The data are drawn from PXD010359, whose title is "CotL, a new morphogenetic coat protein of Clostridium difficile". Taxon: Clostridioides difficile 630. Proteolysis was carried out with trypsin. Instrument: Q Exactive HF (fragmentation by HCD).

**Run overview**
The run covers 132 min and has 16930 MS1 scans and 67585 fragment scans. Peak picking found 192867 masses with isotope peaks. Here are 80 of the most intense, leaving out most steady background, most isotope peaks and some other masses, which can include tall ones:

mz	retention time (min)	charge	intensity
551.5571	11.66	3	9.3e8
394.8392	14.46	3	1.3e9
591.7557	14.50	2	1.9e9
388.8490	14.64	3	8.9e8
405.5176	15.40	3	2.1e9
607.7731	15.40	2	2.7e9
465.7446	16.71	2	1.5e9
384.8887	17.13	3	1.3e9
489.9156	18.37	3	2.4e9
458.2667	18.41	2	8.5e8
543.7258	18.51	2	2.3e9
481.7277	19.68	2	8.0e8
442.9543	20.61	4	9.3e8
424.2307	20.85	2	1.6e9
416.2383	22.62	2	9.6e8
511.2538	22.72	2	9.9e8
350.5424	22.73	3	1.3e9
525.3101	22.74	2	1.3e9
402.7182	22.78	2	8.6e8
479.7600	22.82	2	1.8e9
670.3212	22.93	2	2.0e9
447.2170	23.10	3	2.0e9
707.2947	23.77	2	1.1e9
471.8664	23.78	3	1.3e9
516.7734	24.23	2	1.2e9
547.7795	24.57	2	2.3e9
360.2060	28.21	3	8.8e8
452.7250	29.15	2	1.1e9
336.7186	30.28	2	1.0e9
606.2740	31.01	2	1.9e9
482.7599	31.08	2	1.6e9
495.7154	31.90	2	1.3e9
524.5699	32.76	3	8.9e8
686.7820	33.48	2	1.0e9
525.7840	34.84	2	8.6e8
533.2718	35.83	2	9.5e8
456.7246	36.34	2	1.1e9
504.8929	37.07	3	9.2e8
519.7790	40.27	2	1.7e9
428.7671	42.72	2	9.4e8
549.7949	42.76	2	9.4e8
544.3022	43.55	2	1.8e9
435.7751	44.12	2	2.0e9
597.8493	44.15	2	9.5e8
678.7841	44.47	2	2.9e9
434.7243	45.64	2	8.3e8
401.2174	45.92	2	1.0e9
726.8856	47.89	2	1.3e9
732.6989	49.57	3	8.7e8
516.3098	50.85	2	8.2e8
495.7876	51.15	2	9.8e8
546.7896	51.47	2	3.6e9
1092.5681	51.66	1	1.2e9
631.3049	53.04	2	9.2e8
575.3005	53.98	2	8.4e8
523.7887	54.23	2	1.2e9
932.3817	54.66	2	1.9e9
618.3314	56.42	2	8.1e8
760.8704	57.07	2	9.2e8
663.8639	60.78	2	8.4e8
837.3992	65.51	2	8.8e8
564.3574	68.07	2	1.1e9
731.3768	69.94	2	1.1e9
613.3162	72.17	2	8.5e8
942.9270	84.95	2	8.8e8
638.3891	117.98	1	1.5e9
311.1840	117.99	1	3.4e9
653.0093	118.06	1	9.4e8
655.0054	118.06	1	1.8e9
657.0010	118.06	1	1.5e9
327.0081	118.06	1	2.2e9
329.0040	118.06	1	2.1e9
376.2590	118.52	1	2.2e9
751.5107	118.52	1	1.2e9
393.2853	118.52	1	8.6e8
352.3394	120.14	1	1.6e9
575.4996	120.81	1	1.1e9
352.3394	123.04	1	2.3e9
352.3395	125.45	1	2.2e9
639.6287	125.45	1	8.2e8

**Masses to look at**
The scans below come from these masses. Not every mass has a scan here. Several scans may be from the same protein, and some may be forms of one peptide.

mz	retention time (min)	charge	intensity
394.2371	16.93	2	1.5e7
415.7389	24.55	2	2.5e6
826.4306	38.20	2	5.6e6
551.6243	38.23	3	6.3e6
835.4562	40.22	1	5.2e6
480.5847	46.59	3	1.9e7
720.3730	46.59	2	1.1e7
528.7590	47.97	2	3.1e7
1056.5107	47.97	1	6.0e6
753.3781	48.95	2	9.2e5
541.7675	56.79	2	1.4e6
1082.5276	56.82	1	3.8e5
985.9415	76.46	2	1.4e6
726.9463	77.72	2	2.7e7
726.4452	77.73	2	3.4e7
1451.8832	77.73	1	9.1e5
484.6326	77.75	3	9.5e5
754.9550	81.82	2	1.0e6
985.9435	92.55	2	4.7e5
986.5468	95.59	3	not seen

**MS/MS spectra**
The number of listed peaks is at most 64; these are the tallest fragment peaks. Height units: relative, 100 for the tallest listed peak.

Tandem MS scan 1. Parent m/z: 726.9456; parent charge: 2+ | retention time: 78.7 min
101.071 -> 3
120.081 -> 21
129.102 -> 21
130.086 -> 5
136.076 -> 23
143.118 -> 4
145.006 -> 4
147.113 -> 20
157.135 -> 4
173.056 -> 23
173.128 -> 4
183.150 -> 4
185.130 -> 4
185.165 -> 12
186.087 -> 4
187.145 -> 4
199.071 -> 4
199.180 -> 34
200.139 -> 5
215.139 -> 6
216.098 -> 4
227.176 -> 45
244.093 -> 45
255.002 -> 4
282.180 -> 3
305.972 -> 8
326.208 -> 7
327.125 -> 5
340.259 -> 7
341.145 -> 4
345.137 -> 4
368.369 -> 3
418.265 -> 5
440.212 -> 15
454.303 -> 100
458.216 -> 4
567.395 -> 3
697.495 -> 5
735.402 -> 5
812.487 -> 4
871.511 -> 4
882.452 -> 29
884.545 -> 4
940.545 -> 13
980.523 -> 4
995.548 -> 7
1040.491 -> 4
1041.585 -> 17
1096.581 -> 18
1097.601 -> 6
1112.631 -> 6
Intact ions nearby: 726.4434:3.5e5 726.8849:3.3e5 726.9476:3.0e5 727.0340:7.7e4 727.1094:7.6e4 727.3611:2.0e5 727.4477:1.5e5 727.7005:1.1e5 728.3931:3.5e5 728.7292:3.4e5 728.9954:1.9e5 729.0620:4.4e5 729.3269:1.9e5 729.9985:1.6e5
Fragment matches: 147.113: y1 +K | 454.303: y4 +PPI | 812.487: y8 | 940.545: y10 +GA | 1041.585: y11 +T | 1112.631: y12 +A | 227.176: b2 +LL | 340.259: b3 +I | 129.102: y1-H2O | 130.086: y1-NH3 | 199.180: a2 | 157.135: internal IA-CO | 185.130: internal IA | 216.098: internal GAS | 282.180: internal AIP
Possible sequences:
* LLIATGASSAIPPIK with an M+1 precursor [99%]
Protein: Oxidoreductase, NAD/FAD binding subunit (CD630_01760, Q18CR6)

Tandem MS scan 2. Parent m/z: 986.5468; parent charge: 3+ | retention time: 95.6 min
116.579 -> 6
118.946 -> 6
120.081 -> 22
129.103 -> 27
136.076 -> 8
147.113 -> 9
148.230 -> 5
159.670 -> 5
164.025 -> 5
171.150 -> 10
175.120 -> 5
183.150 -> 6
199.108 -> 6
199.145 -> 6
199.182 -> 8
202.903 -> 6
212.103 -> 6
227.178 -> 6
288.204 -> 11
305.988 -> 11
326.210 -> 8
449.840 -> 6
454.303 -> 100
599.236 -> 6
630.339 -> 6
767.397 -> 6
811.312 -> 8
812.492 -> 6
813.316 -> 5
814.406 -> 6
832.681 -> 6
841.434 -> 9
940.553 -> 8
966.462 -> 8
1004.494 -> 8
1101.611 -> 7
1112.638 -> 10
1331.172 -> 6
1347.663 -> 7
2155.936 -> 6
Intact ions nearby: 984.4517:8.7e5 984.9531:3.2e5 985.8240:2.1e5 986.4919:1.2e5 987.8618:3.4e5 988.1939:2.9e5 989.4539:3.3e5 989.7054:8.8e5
Fragment matches: 147.113: y1 +K | 454.303: y4 +PPI | 812.492: y8 | 940.553: y10 +GA | 1112.638: y12 +AT | 199.145: b2 +VV | 129.103: y1-H2O | 767.397: b7-H2O | 171.150: a2 | 199.182: internal LL-CO | 227.178: internal LL | 136.076: imm Y
Possible sequences:
* VVQTEDITVNYDKLLIATGASSAIPPIK with an M+1 precursor [60%]
Protein: Oxidoreductase, NAD/FAD binding subunit (CD630_01760, Q18CR6), if the peptide is right

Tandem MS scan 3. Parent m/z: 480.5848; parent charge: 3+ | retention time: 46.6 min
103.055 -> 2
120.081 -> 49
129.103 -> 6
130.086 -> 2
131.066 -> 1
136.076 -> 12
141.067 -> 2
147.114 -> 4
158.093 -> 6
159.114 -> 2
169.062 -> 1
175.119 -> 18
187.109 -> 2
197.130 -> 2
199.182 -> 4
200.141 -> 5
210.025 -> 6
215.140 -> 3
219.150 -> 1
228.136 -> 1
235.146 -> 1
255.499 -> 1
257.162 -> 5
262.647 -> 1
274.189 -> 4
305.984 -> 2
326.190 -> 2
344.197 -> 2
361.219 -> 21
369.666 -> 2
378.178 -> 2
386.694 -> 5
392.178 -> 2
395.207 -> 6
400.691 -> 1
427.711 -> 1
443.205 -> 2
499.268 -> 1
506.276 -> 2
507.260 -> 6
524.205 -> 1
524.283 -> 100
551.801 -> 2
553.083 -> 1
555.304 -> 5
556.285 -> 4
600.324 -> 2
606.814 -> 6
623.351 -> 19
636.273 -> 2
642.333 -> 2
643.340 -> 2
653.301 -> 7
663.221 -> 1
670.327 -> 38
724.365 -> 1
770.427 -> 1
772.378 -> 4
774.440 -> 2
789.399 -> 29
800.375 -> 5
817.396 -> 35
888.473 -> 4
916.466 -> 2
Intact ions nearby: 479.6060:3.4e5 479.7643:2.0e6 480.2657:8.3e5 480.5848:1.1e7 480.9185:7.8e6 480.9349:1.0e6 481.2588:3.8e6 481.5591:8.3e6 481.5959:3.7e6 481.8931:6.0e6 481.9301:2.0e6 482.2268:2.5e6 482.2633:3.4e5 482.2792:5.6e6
Fragment matches: 175.119: y1 +R | 274.189: y2 +V | 361.219: y3 +S | 524.283: y4 +Y | 262.647: y4++ | 623.351: y5 +V | 770.427: y6 +F | 606.814: y10++ | 228.136: b2 +NL | 499.268: b4 +RD | 556.285: b5 +G | 670.327: b6 +N | 817.396: b7 +F | 916.466: b8 +V | 158.093: y1-NH3 | 257.162: y2-NH3 | 344.197: y3-NH3 | 506.276: y4-H2O | 507.260: y4-NH3 | 653.301: b6-NH3 | 800.375: b7-NH3 | 400.691: b7-NH3++ | 200.141: a2 | 642.333: a6 | 789.399: a7 | 888.473: a8 | 159.114: internal SV-CO | 187.109: internal SV | 120.081: imm F | 136.076: imm Y
Possible sequences:
* NLRDGNFVYSVR [99%]
Protein: Oxidoreductase, NAD/FAD binding subunit (CD630_01760, Q18CR6)

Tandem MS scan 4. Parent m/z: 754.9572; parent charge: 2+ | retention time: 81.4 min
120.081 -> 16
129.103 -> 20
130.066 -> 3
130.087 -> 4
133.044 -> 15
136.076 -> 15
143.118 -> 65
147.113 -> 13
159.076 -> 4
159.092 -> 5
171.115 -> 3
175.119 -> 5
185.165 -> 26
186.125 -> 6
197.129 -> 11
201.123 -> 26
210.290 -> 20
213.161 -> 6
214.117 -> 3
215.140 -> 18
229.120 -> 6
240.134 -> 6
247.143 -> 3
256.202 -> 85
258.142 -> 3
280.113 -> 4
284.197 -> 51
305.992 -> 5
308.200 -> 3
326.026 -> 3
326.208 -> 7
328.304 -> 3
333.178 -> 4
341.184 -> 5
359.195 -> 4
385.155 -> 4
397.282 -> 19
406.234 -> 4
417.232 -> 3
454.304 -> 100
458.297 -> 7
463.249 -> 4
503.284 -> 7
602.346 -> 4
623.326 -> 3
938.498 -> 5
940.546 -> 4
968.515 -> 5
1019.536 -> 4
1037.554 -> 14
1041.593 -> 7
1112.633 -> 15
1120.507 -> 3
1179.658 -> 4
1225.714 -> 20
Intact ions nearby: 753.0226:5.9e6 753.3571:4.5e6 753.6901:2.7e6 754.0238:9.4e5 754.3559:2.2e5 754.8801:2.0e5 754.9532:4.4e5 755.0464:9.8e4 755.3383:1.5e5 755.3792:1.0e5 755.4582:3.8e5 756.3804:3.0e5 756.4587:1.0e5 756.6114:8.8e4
Fragment matches: 147.113: y1 +K | 454.304: y4 +PPI | 940.546: y10 | 1041.593: y11 +T | 1112.633: y12 +A | 1225.714: y13 +I | 171.115: b1 +[Carbamidomethyl]-L | 284.197: b2 +L | 397.282: b3 +I | 129.103: y1-H2O | 130.087: y1-NH3 | 143.118: a1 | 256.202: a2 | 159.076: internal TG | 308.200: internal IPP | 359.195: internal SSAI
Possible sequences:
* [Carbamidomethyl]-LLIATGASSAIPPIK [85%]
Protein: Oxidoreductase, NAD/FAD binding subunit (CD630_01760, Q18CR6)

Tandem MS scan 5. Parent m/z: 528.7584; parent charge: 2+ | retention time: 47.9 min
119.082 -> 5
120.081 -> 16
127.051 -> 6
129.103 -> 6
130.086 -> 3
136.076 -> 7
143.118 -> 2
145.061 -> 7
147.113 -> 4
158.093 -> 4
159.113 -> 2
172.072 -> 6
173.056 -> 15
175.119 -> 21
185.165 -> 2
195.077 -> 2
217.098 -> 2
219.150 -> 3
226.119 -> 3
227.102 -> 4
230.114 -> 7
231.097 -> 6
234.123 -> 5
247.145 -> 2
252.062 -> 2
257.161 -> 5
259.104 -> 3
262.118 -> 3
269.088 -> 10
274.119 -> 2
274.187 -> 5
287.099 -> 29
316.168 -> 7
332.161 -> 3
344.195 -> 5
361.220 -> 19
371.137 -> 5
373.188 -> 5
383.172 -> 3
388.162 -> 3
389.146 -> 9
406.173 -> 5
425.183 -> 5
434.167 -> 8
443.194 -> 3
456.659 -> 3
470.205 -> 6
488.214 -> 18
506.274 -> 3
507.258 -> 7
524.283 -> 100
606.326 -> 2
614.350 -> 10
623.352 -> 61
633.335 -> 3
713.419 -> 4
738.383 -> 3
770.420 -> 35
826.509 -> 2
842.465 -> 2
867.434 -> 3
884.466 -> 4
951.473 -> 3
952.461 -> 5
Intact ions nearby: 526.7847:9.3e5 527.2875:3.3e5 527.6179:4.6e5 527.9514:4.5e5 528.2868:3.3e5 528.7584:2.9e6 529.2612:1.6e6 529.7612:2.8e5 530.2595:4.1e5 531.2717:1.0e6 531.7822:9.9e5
Relative to scan 3, this peptide measures about 383.23 Da lighter. Recurring here: that scan's y1, y2, y3, y4, y5 and y6. Shifted by that mass: scan 3's b5 to 173.056 (b2 here), b6 to 287.099 (b3 here), b7 to 434.167 (b4 here).
Fragment matches: 175.119: y1 +R | 274.187: y2 +V | 361.220: y3 +S | 524.283: y4 +Y | 623.352: y5 +V | 770.420: y6 +F | 884.466: y7 +N | 173.056: b2 +DG | 287.099: b3 +N | 434.167: b4 +F | 158.093: y1-NH3 | 257.161: y2-NH3 | 344.195: y3-NH3 | 506.274: y4-H2O | 507.258: y4-NH3 | 606.326: y5-NH3 | 867.434: y7-NH3 | 269.088: b3-H2O | 145.061: a2 | 259.104: a3 | 406.173: a4 | 172.072: internal GN | 219.150: internal FV-CO | 234.123: internal NF-CO | 247.145: internal FV | 262.118: internal NF | 120.081: imm F | 136.076: imm Y
Possible sequences:
* DGNFVYSVR [99%]
Protein: Oxidoreductase, NAD/FAD binding subunit (CD630_01760, Q18CR6)

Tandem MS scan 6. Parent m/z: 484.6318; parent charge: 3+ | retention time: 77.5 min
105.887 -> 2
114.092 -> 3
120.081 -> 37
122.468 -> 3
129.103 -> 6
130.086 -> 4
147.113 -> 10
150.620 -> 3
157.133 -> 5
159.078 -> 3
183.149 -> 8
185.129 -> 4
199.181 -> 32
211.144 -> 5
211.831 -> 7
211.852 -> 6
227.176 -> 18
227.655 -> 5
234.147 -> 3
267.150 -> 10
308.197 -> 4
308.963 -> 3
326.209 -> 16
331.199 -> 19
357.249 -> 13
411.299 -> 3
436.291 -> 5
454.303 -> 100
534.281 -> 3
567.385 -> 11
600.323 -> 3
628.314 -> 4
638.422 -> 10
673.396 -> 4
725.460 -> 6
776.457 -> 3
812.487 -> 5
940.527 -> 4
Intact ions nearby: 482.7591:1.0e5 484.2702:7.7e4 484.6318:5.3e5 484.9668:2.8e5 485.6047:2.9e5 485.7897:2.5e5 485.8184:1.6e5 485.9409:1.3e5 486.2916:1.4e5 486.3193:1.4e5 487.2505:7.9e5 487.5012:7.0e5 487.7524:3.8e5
Against scan 4, this peptide measures about 57.03 Da lighter. Recurring here: that scan's y1 and y4. Moved by the same mass: scan 4's b2 to 227.176.
Fragment matches: 147.113: y1 +K | 357.249: y3 +PI | 454.303: y4 +P | 227.655: y4++ | 567.385: y5 +I | 638.422: y6 +A | 725.460: y7 +S | 812.487: y8 +S | 227.176: b2 +LL | 411.299: b4 +IA | 129.103: y1-H2O | 130.086: y1-NH3 | 436.291: y4-H2O | 199.181: a2 | 157.133: internal IA-CO | 159.078: internal TG | 183.149: internal IP-CO | 185.129: internal IA | 211.144: internal IP | 308.197: internal IPP
Possible sequences:
* LLIATGASSAIPPIK [99%]
Protein: Oxidoreductase, NAD/FAD binding subunit (CD630_01760, Q18CR6)

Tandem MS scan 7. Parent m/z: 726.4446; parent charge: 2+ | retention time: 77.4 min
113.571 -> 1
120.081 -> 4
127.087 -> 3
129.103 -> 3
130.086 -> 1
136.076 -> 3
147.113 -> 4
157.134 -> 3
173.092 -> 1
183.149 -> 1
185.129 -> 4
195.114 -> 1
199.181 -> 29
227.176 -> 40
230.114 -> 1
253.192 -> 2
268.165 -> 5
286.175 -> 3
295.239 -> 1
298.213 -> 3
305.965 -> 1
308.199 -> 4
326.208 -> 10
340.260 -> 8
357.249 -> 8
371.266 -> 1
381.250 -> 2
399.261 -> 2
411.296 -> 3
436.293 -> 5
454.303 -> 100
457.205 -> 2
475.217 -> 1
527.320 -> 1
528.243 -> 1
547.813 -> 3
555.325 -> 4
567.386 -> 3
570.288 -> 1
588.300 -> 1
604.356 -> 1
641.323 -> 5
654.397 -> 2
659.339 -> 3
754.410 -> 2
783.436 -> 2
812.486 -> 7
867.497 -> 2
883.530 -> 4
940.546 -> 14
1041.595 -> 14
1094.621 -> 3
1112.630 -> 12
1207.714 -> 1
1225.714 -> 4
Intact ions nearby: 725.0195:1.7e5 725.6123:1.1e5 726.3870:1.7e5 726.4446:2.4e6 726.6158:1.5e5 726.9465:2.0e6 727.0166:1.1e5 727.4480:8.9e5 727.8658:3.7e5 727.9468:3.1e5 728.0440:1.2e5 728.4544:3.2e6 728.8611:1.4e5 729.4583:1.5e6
The same neutral mass as scan 6, at another charge and at about the same time. Shared peaks include that scan's b2, b4, y1, y3, y4, y5 and y8.
Fragment matches: 147.113: y1 +K | 357.249: y3 +PI | 454.303: y4 +P | 567.386: y5 +I | 812.486: y8 +SSA | 883.530: y9 +A | 940.546: y10 +G | 1041.595: y11 +T | 1112.630: y12 +A | 1225.714: y13 +I | 227.176: b2 +LL | 340.260: b3 +I | 411.296: b4 +A | 129.103: y1-H2O | 130.086: y1-NH3 | 436.293: y4-H2O | 1094.621: y12-H2O | 547.813: y12-H2O++ | 1207.714: y13-H2O | 604.356: y13-H2O++ | 867.497: b10-H2O | 199.181: a2 | 157.134: internal IA-CO | 173.092: internal AT | 185.129: internal IA | 195.114: internal PP | 230.114: internal ATG | 268.165: internal IAT-H2O | 286.175: internal IAT | 298.213: internal LIA | 308.199: internal IPP | 399.261: internal LIAT
Possible sequences:
* LLIATGASSAIPPIK [99%]
Protein: Oxidoreductase, NAD/FAD binding subunit (CD630_01760, Q18CR6)

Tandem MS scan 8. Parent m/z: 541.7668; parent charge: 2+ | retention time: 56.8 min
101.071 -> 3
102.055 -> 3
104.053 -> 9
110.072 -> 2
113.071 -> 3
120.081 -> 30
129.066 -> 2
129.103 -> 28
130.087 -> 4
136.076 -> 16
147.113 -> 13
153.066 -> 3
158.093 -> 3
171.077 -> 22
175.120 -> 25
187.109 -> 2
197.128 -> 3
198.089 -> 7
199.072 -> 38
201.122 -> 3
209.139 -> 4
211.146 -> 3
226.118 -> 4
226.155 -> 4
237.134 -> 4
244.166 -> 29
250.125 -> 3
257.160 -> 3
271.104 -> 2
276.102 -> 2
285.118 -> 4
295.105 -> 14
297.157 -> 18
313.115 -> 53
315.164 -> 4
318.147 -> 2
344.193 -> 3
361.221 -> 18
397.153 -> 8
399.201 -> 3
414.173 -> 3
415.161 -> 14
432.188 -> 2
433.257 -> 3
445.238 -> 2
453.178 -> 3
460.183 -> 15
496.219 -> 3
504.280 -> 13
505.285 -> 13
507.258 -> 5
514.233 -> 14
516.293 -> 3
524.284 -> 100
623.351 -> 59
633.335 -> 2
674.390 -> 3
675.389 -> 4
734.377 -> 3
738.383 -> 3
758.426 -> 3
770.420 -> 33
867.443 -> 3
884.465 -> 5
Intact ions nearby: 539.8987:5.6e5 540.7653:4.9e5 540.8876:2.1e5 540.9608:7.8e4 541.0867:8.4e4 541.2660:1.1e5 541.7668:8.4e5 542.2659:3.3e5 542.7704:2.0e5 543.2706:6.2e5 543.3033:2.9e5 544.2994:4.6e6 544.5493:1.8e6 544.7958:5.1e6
Against scan 5, this peptide measures about 26.02 Da heavier. The peaks in common include scan 5's y1, y3, y4, y5, y6 and y7. Shifted by that mass: scan 5's b2 to 199.072, b3 to 313.115, b4 to 460.183.
Fragment matches: 175.120: y1 +R | 361.221: y3 +SV | 524.284: y4 +Y | 623.351: y5 +V | 770.420: y6 +F | 884.465: y7 +N | 199.072: b2 +[Delta:H(2)C(2)]-DG | 313.115: b3 +N | 460.183: b4 +F | 158.093: y1-NH3 | 257.160: y2-NH3 | 344.193: y3-NH3 | 507.258: y4-NH3 | 867.443: y7-NH3 | 295.105: b3-H2O | 171.077: a2 | 285.118: a3 | 432.188: a4 | 187.109: internal SV | 120.081: imm F | 136.076: imm Y
Possible sequences:
* [Delta:H(2)C(2)]-DGNFVYSVR [90%]
Protein: Oxidoreductase, NAD/FAD binding subunit (CD630_01760, Q18CR6)

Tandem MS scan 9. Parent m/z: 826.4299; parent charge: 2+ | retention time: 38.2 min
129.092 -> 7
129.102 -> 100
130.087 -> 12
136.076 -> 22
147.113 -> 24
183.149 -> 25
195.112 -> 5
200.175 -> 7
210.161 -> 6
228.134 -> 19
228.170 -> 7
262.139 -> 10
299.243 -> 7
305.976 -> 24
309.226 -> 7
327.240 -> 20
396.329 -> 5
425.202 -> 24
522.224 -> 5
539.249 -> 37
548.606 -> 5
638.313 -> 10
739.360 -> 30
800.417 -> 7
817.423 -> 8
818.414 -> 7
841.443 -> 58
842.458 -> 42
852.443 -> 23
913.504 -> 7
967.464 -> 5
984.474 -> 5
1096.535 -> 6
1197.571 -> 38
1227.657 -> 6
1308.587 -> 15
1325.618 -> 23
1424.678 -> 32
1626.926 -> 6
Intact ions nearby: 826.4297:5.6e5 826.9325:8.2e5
Fragment matches: 147.113: y1 +K | 262.139: y2 +D | 425.202: y3 +Y | 539.249: y4 +N | 638.313: y5 +V | 739.360: y6 +T | 852.443: y7 +I | 967.464: y8 +D | 1197.571: y10 +TE | 1325.618: y11 +Q | 1424.678: y12 +V | 228.170: b2 +KV | 327.240: b3 +V | 800.417: b7 | 913.504: b8 +I | 1227.657: b11 +TVN | 129.102: y1-H2O | 130.087: y1-NH3 | 522.224: y4-NH3 | 1308.587: y11-NH3 | 210.161: b2-H2O | 309.226: b3-H2O | 200.175: a2 | 299.243: a3 | 817.423: precursor-H2O++ | 228.134: internal VQ | 136.076: imm Y
Possible sequences:
* KVVQTEDITVNYDK [99%]
Protein: Oxidoreductase, NAD/FAD binding subunit (CD630_01760, Q18CR6)

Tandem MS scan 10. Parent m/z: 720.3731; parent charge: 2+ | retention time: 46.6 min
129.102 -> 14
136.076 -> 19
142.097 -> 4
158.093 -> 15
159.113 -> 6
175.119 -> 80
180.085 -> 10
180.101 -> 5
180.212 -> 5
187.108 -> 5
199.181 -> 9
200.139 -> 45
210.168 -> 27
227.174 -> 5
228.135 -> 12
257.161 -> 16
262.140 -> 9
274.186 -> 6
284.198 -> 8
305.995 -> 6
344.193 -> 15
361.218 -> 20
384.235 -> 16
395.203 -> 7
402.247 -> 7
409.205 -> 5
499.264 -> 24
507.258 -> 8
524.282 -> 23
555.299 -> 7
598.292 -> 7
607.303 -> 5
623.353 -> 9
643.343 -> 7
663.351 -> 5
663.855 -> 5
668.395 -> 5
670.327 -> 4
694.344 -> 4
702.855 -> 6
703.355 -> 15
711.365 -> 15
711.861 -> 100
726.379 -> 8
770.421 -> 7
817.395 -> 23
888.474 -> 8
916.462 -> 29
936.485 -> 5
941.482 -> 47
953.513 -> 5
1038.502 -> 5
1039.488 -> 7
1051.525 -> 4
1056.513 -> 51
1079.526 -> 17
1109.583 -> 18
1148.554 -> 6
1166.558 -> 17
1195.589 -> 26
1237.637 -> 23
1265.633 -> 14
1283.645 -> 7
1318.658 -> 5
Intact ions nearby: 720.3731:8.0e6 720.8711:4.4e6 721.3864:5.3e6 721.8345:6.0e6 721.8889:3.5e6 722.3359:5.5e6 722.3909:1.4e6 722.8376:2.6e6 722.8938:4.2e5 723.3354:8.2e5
Same neutral mass as scan 3, in a different charge state and at about the same time. Shared peaks include that scan's b7, b8, y1, y2, y3, y4, y5 and y6.
Fragment matches: 175.119: y1 +R | 274.186: y2 +V | 361.218: y3 +S | 524.282: y4 +Y | 623.353: y5 +V | 770.421: y6 +F | 941.482: y8 +GN | 1056.513: y9 +D | 663.351: y11++ +LR | 228.135: b2 +NL | 384.235: b3 +R | 499.264: b4 +D | 670.327: b6 +GN | 817.395: b7 +F | 409.205: b7++ | 916.462: b8 +V | 1079.526: b9 +Y | 1166.558: b10 +S | 1265.633: b11 +V | 158.093: y1-NH3 | 257.161: y2-NH3 | 344.193: y3-NH3 | 507.258: y4-NH3 | 1038.502: y9-H2O | 1039.488: y9-NH3 | 1195.589: y10-NH3 | 598.292: y10-NH3++ | 1148.554: b10-H2O | 200.139: a2 | 888.474: a8 | 1051.525: a9 | 1237.637: a11 | 711.365: precursor-H2O++ | 711.861: precursor-NH3++ | 159.113: internal SV-CO | 187.108: internal SV | 136.076: imm Y | 663.855: y11++ 13C
Possible sequences:
* NLRDGNFVYSVR [99%]
Protein: Oxidoreductase, NAD/FAD binding subunit (CD630_01760, Q18CR6)

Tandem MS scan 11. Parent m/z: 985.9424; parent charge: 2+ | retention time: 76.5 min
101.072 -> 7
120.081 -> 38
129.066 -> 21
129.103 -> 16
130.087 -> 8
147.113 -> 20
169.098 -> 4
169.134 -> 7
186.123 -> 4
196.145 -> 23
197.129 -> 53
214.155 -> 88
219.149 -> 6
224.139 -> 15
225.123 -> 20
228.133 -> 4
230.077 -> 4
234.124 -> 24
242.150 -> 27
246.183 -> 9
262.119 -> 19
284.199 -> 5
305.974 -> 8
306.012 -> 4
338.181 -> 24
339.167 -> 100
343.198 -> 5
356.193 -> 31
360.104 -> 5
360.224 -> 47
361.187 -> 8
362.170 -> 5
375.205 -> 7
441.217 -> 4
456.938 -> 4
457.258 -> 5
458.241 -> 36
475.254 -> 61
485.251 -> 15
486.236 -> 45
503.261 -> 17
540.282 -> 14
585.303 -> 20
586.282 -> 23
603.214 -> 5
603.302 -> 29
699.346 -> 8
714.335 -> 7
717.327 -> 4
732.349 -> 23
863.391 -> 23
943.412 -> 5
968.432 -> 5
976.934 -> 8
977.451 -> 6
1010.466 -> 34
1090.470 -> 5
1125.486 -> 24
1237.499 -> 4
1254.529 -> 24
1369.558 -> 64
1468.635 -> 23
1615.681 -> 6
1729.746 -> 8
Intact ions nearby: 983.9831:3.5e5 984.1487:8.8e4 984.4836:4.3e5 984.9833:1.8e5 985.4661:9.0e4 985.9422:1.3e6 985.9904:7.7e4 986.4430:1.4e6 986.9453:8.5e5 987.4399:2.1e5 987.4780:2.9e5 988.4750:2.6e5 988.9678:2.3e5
Fragment matches: 147.113: y1 +K | 246.183: y2 +V | 360.224: y3 +N | 475.254: y4 +N[Deamidated] | 603.302: y5 +Q | 732.349: y6 +E | 863.391: y7 +M | 1010.466: y8 +F | 1125.486: y9 +D | 1254.529: y10 +E | 1369.558: y11 +D | 1468.635: y12 +V | 1615.681: y13 +F | 1729.746: y14 +N | 242.150: b2 +QI | 356.193: b3 +N | 503.261: b4 +F | 129.103: y1-H2O | 130.087: y1-NH3 | 343.198: y3-NH3 | 586.282: y5-NH3 | 714.335: y6-H2O | 1237.499: y10-NH3 | 224.139: b2-H2O | 225.123: b2-NH3 | 338.181: b3-H2O | 339.167: b3-NH3 | 485.251: b4-H2O | 486.236: b4-NH3 | 585.303: b5-NH3 | 699.346: b6-H2O | 943.412: b8-H2O | 1090.470: b9-H2O | 101.072: a1 | 214.155: a2 | 976.934: precursor-H2O++ | 228.133: internal IN | 230.077: internal N[Deamidated]N | 234.124: internal NF-CO | 262.119: internal NF | 360.104: internal DED | 361.187: internal NFV | 362.170: internal FVD | 375.205: internal INF | 120.081: imm F
Possible sequences:
* QINFVDEDFMEQN[Deamidated]NVK [98%]
Protein: Oxidoreductase, NAD/FAD binding subunit (CD630_01760, Q18CR6)

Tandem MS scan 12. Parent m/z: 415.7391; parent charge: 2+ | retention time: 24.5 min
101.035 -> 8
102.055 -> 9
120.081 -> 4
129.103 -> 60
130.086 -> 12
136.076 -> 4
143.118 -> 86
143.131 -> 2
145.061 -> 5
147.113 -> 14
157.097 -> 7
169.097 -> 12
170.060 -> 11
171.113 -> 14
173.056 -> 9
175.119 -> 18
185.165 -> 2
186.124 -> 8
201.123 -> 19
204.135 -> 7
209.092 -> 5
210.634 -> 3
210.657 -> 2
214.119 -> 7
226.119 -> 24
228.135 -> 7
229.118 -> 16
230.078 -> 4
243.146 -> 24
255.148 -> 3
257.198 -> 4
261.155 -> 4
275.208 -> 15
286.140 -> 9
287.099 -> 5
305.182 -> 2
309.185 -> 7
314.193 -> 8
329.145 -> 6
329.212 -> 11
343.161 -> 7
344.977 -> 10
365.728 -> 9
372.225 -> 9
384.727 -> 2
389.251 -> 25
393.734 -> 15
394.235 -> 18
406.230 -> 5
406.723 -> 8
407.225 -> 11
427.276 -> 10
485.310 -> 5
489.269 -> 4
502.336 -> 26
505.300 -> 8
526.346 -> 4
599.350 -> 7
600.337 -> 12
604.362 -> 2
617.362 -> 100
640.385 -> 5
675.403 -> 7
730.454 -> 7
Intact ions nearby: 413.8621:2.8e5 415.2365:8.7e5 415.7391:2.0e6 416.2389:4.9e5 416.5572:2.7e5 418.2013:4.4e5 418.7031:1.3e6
Fragment matches: 147.113: y1 +K | 275.208: y2 +K | 389.251: y3 +N | 502.336: y4 +I | 617.362: y5 +D | 309.185: y5++ | 730.454: y6 +I | 365.728: y6++ | 101.035: b1 +[Carbamyl]-G | 214.119: b2 +I | 329.145: b3 +D | 129.103: y1-H2O | 130.086: y1-NH3 | 257.198: y2-H2O | 372.225: y3-NH3 | 485.310: y4-NH3 | 599.350: y5-H2O | 600.337: y5-NH3 | 186.124: a2 | 407.225: precursor-NH3++ | 343.161: internal DIN
Possible sequences:
* [Carbamyl]-GIDINKK [50%]
* [Carbamyl]-GIDLNKK [15%]
* [Carbamyl]-GLDINKK [15%]
Mass alone cannot separate the I and L versions.
Protein: Oxidoreductase, NAD/FAD binding subunit (CD630_01760, Q18CR6)

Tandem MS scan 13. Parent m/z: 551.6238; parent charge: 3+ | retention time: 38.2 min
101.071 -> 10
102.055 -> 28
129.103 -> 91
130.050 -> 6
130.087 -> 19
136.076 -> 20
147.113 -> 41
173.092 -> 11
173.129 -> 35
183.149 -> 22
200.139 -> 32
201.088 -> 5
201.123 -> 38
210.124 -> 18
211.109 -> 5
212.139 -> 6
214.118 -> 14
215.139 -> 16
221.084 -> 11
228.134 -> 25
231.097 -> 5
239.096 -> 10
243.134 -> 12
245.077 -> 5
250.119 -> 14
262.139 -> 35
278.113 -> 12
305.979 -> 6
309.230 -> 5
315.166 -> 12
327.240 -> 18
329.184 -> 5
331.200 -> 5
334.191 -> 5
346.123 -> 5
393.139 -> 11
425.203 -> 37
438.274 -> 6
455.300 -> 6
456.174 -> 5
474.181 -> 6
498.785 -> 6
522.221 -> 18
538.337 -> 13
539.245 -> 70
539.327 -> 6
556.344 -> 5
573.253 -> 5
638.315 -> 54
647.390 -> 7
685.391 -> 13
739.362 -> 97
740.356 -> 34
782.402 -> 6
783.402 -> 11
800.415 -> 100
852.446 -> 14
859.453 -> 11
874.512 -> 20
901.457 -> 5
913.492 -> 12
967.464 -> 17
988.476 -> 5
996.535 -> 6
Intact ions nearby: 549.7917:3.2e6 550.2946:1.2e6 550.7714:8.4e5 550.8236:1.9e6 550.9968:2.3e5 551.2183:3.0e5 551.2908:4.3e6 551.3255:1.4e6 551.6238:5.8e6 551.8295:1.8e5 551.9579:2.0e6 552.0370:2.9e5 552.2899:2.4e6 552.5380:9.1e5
Fragment matches: 147.113: y1 +K | 262.139: y2 +D | 425.203: y3 +Y | 539.245: y4 +N | 638.315: y5 +V | 739.362: y6 +T | 852.446: y7 +I | 967.464: y8 +D | 327.240: b3 +KVV | 455.300: b4 +Q | 556.344: b5 +T | 685.391: b6 +E | 800.415: b7 +D | 913.492: b8 +I | 129.103: y1-H2O | 130.087: y1-NH3 | 522.221: y4-NH3 | 309.230: b3-H2O | 438.274: b4-NH3 | 538.337: b5-H2O | 334.191: b6-H2O++ | 782.402: b7-H2O | 996.535: b9-H2O | 173.129: internal TV-CO | 200.139: internal VQ-CO | 201.123: internal TV | 214.118: internal VN | 215.139: internal IT | 228.134: internal VQ | 231.097: internal TE | 245.077: internal ED | 250.119: internal NY-CO | 278.113: internal NY | 315.166: internal TVN | 329.184: internal VQT | 346.123: internal TED | 393.139: internal NYD | 474.181: internal QTED | 101.071: imm Q | 102.055: imm E | 136.076: imm Y | 783.402: b7-H2O 13C
Possible sequences:
* KVVQTEDITVNYDK with an M+1 precursor [99%]
Protein: Oxidoreductase, NAD/FAD binding subunit (CD630_01760, Q18CR6)

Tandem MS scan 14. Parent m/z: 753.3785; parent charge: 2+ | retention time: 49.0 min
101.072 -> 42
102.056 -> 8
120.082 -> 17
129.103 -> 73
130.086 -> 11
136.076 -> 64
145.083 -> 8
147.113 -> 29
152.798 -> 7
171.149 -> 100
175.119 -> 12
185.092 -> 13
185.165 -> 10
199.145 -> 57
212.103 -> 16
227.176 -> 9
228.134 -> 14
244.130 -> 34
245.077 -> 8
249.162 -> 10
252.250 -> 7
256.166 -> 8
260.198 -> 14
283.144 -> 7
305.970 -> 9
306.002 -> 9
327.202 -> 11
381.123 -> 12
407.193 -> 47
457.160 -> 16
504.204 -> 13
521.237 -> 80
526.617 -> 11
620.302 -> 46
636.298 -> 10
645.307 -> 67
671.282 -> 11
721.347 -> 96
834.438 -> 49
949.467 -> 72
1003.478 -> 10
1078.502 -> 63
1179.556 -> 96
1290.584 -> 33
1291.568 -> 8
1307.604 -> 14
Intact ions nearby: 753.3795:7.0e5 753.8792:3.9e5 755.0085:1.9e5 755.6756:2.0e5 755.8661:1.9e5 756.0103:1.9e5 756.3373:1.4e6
Fragment matches: 147.113: y1 +K | 244.130: y2 +D[Dehydrated] | 407.193: y3 +Y | 521.237: y4 +N | 620.302: y5 +V | 721.347: y6 +T | 834.438: y7 +I | 949.467: y8 +D | 1078.502: y9 +E | 1179.556: y10 +T | 1307.604: y11 +Q | 199.145: b2 +VV | 327.202: b3 +Q | 129.103: y1-H2O | 130.086: y1-NH3 | 504.204: y4-NH3 | 1290.584: y11-NH3 | 645.307: y11-H2O++ | 171.149: a2 | 228.134: internal VQ | 245.077: internal ED | 101.072: imm Q | 102.056: imm E | 136.076: imm Y
Possible sequences:
* VVQTEDITVNYD[Dehydrated]K [90%]
Protein: Oxidoreductase, NAD/FAD binding subunit (CD630_01760, Q18CR6)

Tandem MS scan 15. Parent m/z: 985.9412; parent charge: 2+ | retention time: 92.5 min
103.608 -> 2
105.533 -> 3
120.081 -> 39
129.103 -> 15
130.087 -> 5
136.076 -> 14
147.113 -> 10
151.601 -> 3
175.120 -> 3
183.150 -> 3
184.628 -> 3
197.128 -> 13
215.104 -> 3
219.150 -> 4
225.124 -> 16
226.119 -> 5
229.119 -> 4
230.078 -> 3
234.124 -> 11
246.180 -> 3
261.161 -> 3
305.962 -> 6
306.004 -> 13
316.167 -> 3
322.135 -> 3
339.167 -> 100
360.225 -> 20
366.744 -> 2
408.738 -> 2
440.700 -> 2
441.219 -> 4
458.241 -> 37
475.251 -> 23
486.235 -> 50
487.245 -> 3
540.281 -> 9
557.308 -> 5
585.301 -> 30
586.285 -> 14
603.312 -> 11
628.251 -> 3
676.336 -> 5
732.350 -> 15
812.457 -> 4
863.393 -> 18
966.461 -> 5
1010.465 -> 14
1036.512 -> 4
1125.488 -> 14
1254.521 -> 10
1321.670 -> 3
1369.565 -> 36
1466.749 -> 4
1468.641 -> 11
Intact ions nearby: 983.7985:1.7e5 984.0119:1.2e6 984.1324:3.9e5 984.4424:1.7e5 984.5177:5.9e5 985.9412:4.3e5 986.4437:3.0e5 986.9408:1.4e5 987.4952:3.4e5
Same precursor as scan 11, but 16 min later. Recurring here: that scan's y5, y6, y7, y8, y9, y10, y11 and y12.
Fragment matches: 147.113: y1 +K | 246.180: y2 +V | 360.225: y3 +N | 475.251: y4 +N[Deamidated] | 603.312: y5 +Q | 732.350: y6 +E | 863.393: y7 +M | 1010.465: y8 +F | 1125.488: y9 +D | 1254.521: y10 +E | 1369.565: y11 +D | 1468.641: y12 +V | 129.103: y1-H2O | 130.087: y1-NH3 | 586.285: y5-NH3 | 225.124: b2-NH3 | 339.167: b3-NH3 | 486.235: b4-NH3 | 585.301: b5-NH3 | 215.104: internal VD | 230.078: internal N[Deamidated]N | 120.081: imm F
Possible sequences:
* QINFVDEDFMEQN[Deamidated]NVK [95%]
Protein: Oxidoreductase, NAD/FAD binding subunit (CD630_01760, Q18CR6)

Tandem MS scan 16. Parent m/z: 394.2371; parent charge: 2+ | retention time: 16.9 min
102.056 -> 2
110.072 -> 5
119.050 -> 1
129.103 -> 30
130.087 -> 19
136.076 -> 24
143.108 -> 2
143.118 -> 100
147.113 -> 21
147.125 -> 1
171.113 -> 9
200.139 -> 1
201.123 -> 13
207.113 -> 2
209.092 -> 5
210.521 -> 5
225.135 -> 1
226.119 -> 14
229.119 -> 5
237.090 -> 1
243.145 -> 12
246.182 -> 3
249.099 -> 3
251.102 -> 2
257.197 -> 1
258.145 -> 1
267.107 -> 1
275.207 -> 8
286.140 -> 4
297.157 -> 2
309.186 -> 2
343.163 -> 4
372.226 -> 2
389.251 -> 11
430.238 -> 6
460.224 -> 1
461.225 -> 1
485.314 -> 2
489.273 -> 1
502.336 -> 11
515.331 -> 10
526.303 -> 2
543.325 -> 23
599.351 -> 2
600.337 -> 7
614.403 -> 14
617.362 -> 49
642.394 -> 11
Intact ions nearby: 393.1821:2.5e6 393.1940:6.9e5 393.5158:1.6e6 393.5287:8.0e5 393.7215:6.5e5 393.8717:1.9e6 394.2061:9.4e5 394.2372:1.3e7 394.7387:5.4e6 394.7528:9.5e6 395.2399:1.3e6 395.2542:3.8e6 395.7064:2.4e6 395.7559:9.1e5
Fragment matches: 147.113: y1 +K | 275.207: y2 +K | 389.251: y3 +N | 502.336: y4 +I | 617.362: y5 +D | 309.186: y5++ | 171.113: b2 +GI | 286.140: b3 +D | 129.103: y1-H2O | 130.087: y1-NH3 | 257.197: y2-H2O | 372.226: y3-NH3 | 485.314: y4-NH3 | 599.351: y5-H2O | 600.337: y5-NH3 | 143.118: a2 | 258.145: a3 | 201.123: internal ID-CO | 229.119: internal ID | 243.145: internal NK | 343.163: internal DIN
Possible sequences:
* GIDINKK [30%]
* GIDLNKK [30%]
* GLDINKK [30%]
Mass alone cannot separate the I and L versions.
Protein: Oxidoreductase, NAD/FAD binding subunit (CD630_01760, Q18CR6)

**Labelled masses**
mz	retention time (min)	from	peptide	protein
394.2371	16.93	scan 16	GIDINKK (I or L uncertain)	Oxidoreductase, NAD/FAD binding subunit (Q18CR6)
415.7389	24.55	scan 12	[Carbamyl]-GIDINKK (I or L uncertain)	Oxidoreductase, NAD/FAD binding subunit (Q18CR6)
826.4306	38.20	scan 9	KVVQTEDITVNYDK	Oxidoreductase, NAD/FAD binding subunit (Q18CR6)
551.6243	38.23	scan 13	KVVQTEDITVNYDK with an M+1 precursor	Oxidoreductase, NAD/FAD binding subunit (Q18CR6)
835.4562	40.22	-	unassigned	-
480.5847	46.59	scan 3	NLRDGNFVYSVR	Oxidoreductase, NAD/FAD binding subunit (Q18CR6)
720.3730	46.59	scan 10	NLRDGNFVYSVR	Oxidoreductase, NAD/FAD binding subunit (Q18CR6)
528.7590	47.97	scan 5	DGNFVYSVR	Oxidoreductase, NAD/FAD binding subunit (Q18CR6)
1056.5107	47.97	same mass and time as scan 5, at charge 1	DGNFVYSVR	Oxidoreductase, NAD/FAD binding subunit (Q18CR6)
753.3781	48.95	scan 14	VVQTEDITVNYD[Dehydrated]K	Oxidoreductase, NAD/FAD binding subunit (Q18CR6)
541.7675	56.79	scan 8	[Delta:H(2)C(2)]-DGNFVYSVR	Oxidoreductase, NAD/FAD binding subunit (Q18CR6)
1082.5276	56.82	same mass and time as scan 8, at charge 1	[Delta:H(2)C(2)]-DGNFVYSVR	Oxidoreductase, NAD/FAD binding subunit (Q18CR6)
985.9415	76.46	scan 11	QINFVDEDFMEQN[Deamidated]NVK	Oxidoreductase, NAD/FAD binding subunit (Q18CR6)
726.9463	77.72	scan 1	LLIATGASSAIPPIK with an M+1 precursor	Oxidoreductase, NAD/FAD binding subunit (Q18CR6)
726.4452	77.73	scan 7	LLIATGASSAIPPIK	Oxidoreductase, NAD/FAD binding subunit (Q18CR6)
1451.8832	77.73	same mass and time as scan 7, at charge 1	LLIATGASSAIPPIK	Oxidoreductase, NAD/FAD binding subunit (Q18CR6)
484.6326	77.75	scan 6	LLIATGASSAIPPIK	Oxidoreductase, NAD/FAD binding subunit (Q18CR6)
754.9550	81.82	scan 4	[Carbamidomethyl]-LLIATGASSAIPPIK	Oxidoreductase, NAD/FAD binding subunit (Q18CR6)
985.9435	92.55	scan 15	QINFVDEDFMEQN[Deamidated]NVK	Oxidoreductase, NAD/FAD binding subunit (Q18CR6)
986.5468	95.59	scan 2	VVQTEDITVNYDKLLIATGASSAIPPIK with an M+1 precursor (uncertain)	Oxidoreductase, NAD/FAD binding subunit (Q18CR6), if the peptide is right

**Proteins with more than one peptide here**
- Scans 1, 3, 4, 5, 6, 7, 8, 9, 10, 11, 12, 13, 14, 15 and 16: 7 peptides of Oxidoreductase, NAD/FAD binding subunit (CD630_01760, Q18CR6). These scans cover residues 55-70 and 79-125 of its 408 residues. Scan 2 may belong here too.